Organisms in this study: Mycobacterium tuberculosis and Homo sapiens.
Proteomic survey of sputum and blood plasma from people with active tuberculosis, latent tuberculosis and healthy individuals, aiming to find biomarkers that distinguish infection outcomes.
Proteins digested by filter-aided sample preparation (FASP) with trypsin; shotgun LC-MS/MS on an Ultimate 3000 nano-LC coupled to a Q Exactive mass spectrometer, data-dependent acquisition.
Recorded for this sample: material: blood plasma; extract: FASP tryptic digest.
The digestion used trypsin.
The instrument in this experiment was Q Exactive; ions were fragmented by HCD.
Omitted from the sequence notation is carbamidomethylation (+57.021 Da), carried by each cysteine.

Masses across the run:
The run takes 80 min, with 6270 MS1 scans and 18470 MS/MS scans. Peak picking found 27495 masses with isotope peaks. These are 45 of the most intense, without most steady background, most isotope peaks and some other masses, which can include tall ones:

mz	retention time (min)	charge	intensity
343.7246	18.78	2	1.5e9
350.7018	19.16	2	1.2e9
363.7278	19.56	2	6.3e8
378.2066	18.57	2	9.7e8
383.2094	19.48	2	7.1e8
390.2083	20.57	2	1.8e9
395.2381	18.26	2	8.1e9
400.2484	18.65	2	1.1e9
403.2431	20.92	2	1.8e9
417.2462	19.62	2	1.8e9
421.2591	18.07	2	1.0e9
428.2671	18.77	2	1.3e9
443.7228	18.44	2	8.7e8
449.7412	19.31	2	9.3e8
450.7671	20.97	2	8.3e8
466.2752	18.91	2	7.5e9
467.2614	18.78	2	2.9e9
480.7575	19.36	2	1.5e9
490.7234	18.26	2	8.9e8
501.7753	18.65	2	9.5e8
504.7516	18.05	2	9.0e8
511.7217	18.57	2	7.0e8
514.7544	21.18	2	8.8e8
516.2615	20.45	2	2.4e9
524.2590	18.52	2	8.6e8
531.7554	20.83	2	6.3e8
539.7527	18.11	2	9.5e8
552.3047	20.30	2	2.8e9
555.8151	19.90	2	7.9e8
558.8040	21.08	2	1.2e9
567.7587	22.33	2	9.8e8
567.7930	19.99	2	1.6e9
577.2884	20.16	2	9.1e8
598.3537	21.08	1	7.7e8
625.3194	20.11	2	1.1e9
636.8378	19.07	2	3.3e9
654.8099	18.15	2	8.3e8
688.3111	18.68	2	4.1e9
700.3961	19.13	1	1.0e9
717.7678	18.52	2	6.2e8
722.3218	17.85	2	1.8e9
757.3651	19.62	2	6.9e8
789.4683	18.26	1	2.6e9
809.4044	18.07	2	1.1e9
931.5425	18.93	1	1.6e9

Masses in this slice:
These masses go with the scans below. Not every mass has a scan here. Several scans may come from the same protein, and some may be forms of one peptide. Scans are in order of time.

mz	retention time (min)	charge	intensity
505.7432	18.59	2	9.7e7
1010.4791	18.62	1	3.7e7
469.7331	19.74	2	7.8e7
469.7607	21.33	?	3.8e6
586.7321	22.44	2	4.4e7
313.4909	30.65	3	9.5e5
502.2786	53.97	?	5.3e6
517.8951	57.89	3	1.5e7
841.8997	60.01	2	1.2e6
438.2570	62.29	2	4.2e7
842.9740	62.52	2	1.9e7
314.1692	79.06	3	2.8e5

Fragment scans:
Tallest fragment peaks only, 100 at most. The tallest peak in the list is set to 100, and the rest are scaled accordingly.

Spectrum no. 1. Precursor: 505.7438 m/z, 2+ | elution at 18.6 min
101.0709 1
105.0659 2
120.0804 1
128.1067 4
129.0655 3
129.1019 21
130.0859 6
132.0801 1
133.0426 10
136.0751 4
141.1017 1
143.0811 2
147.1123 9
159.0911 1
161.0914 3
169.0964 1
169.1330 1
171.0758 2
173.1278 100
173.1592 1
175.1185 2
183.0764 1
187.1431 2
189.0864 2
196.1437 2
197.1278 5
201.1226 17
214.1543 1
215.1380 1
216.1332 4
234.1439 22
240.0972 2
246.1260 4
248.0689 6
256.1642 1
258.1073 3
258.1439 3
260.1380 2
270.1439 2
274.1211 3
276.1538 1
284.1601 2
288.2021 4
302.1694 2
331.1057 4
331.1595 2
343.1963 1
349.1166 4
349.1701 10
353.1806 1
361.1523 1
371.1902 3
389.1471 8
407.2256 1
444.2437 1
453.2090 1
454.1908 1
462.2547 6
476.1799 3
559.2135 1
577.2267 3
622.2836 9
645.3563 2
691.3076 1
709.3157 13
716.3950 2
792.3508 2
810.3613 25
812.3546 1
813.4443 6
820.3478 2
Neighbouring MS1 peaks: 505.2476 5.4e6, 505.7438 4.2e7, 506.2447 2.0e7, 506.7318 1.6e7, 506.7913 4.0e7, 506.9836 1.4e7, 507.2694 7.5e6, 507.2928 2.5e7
Ion assignments: y1 147.1123, y2 234.1439, y3 349.1701, y4 462.2547, y5 622.2836, y6 709.3157, y7 810.3613, b2 201.1226, b3 302.1694, y1-H2O 129.1019, y1-NH3 130.0859, y2-H2O 216.1332, y3-H2O 331.1595, y4-H2O 444.2437, y6-H2O 691.3076, y7-H2O 792.3508, b3-H2O 284.1601, b4-H2O 371.1902, a2 173.1278, internal TS-CO 161.0914, internal TS-H2O 171.0758, internal LT-CO 187.1431, internal TS 189.0864, internal LT-H2O 197.1278, internal LT 215.1380, internal CL-CO 246.1260, internal SC 248.0689, internal CL 274.1211, internal TSC-H2O 331.1057, internal TSC 349.1166, internal SCL 361.1523, internal CLD 389.1471, internal SCLD 476.1799, imm C(cam) 133.0426
Candidates:
1) SLTSCLDSK	99%
Protein: Apolipoprotein M (APOM, O95445)

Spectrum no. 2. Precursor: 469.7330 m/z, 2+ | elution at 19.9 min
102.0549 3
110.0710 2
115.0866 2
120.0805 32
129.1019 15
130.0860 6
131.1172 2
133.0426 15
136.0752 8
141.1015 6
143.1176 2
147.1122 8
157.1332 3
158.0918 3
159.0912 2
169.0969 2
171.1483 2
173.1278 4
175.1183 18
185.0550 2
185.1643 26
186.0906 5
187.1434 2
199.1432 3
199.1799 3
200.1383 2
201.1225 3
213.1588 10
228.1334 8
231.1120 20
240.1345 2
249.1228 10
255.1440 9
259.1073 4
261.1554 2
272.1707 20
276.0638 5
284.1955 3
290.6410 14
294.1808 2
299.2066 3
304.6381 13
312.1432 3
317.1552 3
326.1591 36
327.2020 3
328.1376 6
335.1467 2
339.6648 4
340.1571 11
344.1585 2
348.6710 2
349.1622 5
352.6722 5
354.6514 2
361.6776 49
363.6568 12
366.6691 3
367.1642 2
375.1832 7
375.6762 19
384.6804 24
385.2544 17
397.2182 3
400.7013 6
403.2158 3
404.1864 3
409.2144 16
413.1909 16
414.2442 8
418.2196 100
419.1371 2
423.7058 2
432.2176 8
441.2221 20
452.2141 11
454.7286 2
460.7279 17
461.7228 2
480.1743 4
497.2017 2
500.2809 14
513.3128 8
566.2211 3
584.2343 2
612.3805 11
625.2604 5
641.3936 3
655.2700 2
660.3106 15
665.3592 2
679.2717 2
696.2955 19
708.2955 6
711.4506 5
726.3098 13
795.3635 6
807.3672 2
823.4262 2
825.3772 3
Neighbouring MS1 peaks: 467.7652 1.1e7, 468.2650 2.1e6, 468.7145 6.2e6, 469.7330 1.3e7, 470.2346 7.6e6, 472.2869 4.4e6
Ion assignments: y1 147.1122, y2 261.1554, y5 655.2700, y5²⁺ 328.1376, y6 726.3098, y6²⁺ 363.6568, y7 825.3772, y7²⁺ 413.1909, b2 213.1588, b3 284.1955, y1-H2O 129.1019, y1-NH3 130.0860, y6-H2O 708.2955, y6-H2O²⁺ 354.6514, y7-H2O 807.3672, y7-H2O²⁺ 404.1864, a2 185.1643, precursor-H2O²⁺ 460.7279
Candidates:
1) LVAELNNK and a calcium ion in place of two protons (+37.947 Da), position not fixed by the fragments	45%
2) other	55%
Protein: Biotin-dependent 3-methylcrotonyl-coenzyme A carboxylase beta1 subunit (accD1, I6YDK7, Mycobacterium tuberculosis), if the peptide is right

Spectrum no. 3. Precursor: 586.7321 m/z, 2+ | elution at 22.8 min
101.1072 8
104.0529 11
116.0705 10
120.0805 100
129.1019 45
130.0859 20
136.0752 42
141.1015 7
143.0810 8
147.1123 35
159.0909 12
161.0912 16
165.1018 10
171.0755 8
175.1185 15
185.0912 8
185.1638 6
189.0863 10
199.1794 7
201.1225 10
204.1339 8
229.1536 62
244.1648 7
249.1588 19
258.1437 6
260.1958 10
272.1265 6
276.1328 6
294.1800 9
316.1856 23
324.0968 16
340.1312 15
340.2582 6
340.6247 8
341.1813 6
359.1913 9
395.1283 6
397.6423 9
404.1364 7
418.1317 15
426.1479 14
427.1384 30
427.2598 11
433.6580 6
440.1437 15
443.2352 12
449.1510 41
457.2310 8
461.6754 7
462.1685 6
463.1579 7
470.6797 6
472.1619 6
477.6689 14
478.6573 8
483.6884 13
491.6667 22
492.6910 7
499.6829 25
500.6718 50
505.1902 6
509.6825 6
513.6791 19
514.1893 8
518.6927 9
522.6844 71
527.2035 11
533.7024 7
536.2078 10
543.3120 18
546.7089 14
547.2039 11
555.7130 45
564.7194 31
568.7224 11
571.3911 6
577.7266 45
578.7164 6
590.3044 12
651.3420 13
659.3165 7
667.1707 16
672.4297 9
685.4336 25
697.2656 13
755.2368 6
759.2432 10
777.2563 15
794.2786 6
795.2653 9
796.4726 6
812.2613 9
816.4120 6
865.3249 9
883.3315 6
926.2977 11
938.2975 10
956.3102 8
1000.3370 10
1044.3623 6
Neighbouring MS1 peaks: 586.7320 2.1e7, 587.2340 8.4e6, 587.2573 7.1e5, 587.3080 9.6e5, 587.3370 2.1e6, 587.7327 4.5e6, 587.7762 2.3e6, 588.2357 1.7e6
Ion assignments: y1 147.1123, y2 294.1800, y5 659.3165, y7 883.3315, y8²⁺ 492.6910, y9²⁺ 536.2078, b2 189.0863, y1-H2O 129.1019, y1-NH3 130.0859, y6-H2O 794.2786, y6-NH3 795.2653, y6-H2O²⁺ 397.6423, y7-H2O 865.3249, y7-NH3²⁺ 433.6580, y8-H2O²⁺ 483.6884, y9-H2O²⁺ 527.2035, b2-H2O 171.0755, b3-H2O 272.1265, a2 161.0912, precursor-H2O²⁺ 577.7266, imm K 101.1072, imm M 104.0529, imm F 120.0805, imm Y 136.0752
Candidates:
1) TSTADYAMFK with a calcium ion in place of two protons (+37.947 Da); the site is not settled	75%
2) other	25%
Protein: Fibrinogen gamma chain (FGG, P02679), if the peptide is right

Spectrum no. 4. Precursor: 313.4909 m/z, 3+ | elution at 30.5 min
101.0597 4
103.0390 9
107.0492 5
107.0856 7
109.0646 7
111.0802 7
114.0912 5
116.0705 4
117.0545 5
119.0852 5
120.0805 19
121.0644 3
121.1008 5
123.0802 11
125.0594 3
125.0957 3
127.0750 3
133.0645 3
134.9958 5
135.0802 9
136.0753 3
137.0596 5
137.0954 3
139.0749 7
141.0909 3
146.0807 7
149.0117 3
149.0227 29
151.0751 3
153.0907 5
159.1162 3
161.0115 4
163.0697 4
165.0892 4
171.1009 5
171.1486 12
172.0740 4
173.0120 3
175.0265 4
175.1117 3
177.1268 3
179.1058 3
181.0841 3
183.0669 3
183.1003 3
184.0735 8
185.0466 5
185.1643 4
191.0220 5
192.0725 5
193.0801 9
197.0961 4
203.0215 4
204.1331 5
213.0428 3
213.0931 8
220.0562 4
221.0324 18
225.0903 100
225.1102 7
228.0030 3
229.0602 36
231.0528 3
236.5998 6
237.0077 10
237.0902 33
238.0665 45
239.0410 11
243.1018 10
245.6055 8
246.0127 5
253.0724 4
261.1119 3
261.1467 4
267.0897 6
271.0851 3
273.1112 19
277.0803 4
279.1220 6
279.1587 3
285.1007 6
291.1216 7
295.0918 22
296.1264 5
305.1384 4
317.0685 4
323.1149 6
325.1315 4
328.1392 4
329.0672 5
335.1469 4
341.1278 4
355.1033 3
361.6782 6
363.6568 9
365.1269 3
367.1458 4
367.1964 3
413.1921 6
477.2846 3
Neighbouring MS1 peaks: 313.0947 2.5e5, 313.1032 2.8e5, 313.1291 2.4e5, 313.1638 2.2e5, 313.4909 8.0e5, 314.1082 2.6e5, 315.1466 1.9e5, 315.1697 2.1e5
Ion assignments: -
Candidates: not identified

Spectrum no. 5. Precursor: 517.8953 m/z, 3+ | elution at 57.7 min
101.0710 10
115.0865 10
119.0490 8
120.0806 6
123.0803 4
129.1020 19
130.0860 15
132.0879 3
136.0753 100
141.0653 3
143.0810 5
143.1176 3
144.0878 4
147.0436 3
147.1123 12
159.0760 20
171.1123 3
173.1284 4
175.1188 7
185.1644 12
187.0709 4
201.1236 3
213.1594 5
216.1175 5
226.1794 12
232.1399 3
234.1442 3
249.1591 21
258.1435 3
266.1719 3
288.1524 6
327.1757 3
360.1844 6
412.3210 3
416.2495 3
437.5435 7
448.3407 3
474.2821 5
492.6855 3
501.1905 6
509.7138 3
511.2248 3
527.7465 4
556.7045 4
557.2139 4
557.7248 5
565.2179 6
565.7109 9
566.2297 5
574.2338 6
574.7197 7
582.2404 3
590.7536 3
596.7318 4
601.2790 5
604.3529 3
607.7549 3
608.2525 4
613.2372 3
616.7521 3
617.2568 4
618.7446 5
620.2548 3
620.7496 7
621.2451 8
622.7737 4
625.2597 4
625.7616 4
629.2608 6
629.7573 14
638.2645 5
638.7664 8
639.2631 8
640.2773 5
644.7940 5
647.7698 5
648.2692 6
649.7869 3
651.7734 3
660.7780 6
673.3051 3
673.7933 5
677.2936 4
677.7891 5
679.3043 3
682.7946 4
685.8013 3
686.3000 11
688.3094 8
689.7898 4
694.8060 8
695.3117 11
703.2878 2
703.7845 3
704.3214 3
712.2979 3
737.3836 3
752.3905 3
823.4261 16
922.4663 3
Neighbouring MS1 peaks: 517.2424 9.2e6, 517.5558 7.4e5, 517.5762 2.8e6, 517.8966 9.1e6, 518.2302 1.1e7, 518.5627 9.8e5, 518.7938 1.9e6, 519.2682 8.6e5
Ion assignments: y1 147.1123, y6 704.3214, y9²⁺ 574.2338, y10²⁺ 638.2645, y11²⁺ 694.8060, y1-H2O 129.1020, y1-NH3 130.0860, y2-NH3 258.1435, y10-H2O²⁺ 629.2608, y10-NH3²⁺ 629.7573, y11-H2O²⁺ 685.8013, y11-NH3²⁺ 686.3000, a2 249.1591, imm Q 101.0710, imm Y 136.0753, y11²⁺ isotope 695.3117
Candidates:
1) YLQEIYNSNNQK with a calcium ion in place of two protons (+37.947 Da) (unlocalised)	40%
2) other	60%
Protein: Fibrinogen gamma chain (FGG, P02679), if the peptide is right

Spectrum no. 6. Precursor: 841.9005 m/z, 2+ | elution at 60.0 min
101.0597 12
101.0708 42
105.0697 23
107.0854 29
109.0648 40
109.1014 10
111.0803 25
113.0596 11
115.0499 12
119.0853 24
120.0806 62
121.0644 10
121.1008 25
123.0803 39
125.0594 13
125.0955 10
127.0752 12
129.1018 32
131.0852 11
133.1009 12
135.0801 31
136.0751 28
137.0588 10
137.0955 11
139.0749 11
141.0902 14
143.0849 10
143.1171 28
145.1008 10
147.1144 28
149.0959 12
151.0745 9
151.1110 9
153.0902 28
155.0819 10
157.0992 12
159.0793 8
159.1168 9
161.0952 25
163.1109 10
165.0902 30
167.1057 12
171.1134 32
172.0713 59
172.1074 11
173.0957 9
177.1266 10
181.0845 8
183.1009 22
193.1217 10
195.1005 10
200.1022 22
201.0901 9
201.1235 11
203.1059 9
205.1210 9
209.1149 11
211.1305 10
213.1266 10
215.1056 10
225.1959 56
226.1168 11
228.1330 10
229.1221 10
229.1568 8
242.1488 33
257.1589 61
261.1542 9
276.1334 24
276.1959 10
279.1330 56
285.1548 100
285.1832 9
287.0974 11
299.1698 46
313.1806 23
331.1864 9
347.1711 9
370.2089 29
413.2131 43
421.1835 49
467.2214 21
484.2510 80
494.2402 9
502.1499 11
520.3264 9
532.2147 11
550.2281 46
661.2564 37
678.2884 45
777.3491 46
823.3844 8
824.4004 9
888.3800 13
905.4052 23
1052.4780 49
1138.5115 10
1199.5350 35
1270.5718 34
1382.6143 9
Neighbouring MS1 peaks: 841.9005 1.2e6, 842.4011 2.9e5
Ion assignments: y1 147.1144, y2 261.1542, y3 421.1835, y4 550.2281, y5 678.2884, y6 777.3491, y7 905.4052, y8 1052.4780, y9 1199.5350, y10 1270.5718, b1 115.0499, b2 172.0713, b3 285.1548, b4 413.2131, b5 484.2510, y1-H2O 129.1018, y4-H2O 532.2147, y5-NH3 661.2564, y7-NH3 888.3800, b5-NH3 467.2214, a3 257.1589, internal GLQ 299.1698, internal QAF 347.1711, internal GLQA 370.2089, internal QAFF 494.2402, imm Q 101.0708, imm F 120.0806
Candidates:
1) [Carbamyl]-AGLQAFFQVQECNK	90%
Protein: Ceruloplasmin (CP, P00450)

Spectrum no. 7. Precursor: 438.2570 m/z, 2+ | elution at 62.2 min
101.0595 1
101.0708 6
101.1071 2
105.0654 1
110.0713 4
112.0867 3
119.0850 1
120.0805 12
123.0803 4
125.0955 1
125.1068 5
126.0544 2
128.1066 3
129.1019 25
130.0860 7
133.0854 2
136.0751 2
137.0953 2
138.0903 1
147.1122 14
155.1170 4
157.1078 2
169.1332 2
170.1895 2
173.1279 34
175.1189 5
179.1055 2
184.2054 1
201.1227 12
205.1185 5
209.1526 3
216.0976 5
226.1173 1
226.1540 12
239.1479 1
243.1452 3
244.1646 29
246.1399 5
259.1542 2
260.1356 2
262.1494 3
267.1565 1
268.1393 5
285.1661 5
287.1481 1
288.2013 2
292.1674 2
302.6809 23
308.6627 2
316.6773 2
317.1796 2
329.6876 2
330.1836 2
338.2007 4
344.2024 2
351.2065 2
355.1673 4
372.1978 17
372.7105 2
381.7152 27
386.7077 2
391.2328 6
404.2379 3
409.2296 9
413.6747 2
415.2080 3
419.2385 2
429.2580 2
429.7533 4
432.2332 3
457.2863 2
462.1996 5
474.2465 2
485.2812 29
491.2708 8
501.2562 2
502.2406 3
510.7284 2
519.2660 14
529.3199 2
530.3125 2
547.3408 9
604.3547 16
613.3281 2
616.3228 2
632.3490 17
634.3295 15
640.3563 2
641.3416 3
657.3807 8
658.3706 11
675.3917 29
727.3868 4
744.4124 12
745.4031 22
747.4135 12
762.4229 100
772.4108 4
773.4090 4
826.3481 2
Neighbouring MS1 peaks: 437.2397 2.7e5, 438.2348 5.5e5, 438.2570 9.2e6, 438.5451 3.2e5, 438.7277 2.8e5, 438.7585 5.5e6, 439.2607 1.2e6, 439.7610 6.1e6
Ion assignments: y1 147.1122, y2 244.1646, y3 391.2328, y5 675.3917, y5²⁺ 338.2007, y6 762.4229, y6²⁺ 381.7152, b2 201.1227, b4 485.2812, b4²⁺ 243.1452, b5 632.3490, b5²⁺ 316.6773, y1-H2O 129.1019, y1-NH3 130.0860, y2-H2O 226.1540, y4-H2O 529.3199, y5-NH3 658.3706, y5-NH3²⁺ 329.6876, y6-H2O 744.4124, y6-NH3 745.4031, y6-H2O²⁺ 372.7105, a2 173.1279, a4 457.2863, a5 604.3547, internal SQ 216.0976, internal QR 285.1661, internal SQR 372.1978, internal QRF 432.2332, internal SQRF 519.2660, imm Q 101.0708, imm K 101.1071, imm R-NH3 112.0867, imm F 120.0805
Candidates:
1) LSQRFPK	99%
Protein: Albumin (ALB, P02768)

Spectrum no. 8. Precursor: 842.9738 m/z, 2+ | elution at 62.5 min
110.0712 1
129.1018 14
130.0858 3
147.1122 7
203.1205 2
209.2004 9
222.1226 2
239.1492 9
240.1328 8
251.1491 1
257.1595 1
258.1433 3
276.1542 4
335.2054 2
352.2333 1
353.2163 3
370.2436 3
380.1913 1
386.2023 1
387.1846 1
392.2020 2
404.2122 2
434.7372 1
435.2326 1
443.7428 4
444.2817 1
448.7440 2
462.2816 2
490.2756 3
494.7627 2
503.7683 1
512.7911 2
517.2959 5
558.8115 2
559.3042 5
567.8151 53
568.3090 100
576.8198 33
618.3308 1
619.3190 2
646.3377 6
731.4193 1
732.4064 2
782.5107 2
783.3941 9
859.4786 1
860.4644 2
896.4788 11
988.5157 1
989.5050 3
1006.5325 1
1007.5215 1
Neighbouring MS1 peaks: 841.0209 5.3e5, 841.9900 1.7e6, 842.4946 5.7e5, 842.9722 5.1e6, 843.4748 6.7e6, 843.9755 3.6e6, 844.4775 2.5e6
Ion assignments: y1 147.1122, y2 276.1542, y1-H2O 129.1018, y1-NH3 130.0858, y2-H2O 258.1433, imm H 110.0712
Candidates:
1) SILTRHHRLHTGEK	25%
2) QEKVIFDQLVVTHK with an M+1 precursor	20%
3) other	55%
Different peptides fit this precursor.

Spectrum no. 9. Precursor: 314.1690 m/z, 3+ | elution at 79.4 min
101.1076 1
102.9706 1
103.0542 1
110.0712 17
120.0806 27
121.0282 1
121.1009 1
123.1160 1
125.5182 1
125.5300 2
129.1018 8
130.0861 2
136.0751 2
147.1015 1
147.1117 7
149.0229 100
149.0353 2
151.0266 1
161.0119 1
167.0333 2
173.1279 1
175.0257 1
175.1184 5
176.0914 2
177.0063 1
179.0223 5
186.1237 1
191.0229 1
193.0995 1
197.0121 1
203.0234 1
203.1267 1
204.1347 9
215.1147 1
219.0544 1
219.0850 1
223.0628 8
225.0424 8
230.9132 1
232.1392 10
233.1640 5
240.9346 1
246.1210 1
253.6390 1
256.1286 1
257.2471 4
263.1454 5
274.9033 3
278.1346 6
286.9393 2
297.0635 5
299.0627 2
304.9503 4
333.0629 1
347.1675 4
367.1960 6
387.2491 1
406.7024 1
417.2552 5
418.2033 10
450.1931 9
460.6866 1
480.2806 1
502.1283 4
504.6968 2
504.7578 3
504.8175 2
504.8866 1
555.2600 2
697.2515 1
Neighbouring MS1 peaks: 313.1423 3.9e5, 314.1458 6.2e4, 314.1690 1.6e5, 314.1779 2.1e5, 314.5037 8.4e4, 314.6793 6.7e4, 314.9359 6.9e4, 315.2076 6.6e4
Ion assignments: y1 175.1184, y2 232.1392, y3 347.1675, y4 418.2033, y5 555.2600, y5²⁺ 278.1346, y8²⁺ 406.7024, b2 186.1237, y2-NH3 215.1147, b3-NH3 256.1286, b5-NH3²⁺ 253.6390, a1 101.1076, imm H 110.0712
Candidates:
1) KGSLHAN[Deamidated]GR	98%
Protein: Ceruloplasmin (CP, P00450)

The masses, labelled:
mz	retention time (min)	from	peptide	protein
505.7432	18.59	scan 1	SLTSCLDSK	APOM
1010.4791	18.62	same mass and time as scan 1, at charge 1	SLTSCLDSK	APOM
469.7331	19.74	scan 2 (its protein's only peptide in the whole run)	LVAELNNK + a calcium ion in place of two protons (+37.947 Da) (site open) (only a guess)	accD1, if the peptide is right (rests on one peptide)
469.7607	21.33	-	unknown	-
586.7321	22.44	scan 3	TSTADYAMFK plus a calcium ion in place of two protons (+37.947 Da), site not determined (uncertain)	FGG, if the peptide is right
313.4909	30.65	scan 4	unknown	-
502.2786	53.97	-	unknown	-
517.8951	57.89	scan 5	YLQEIYNSNNQK, carrying a calcium ion in place of two protons (+37.947 Da) at an undetermined site (only a guess)	FGG, if the peptide is right
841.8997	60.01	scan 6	[Carbamyl]-AGLQAFFQVQECNK	CP
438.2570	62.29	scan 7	LSQRFPK	ALB
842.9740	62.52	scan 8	SILTRHHRLHTGEK (only a guess)	-
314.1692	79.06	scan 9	KGSLHAN[Deamidated]GR	CP

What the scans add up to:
- Scans 6 and 9: 2 peptides of Ceruloplasmin (CP, P00450). These scans cover residues 346-359 and 562-570 of its 1065 residues.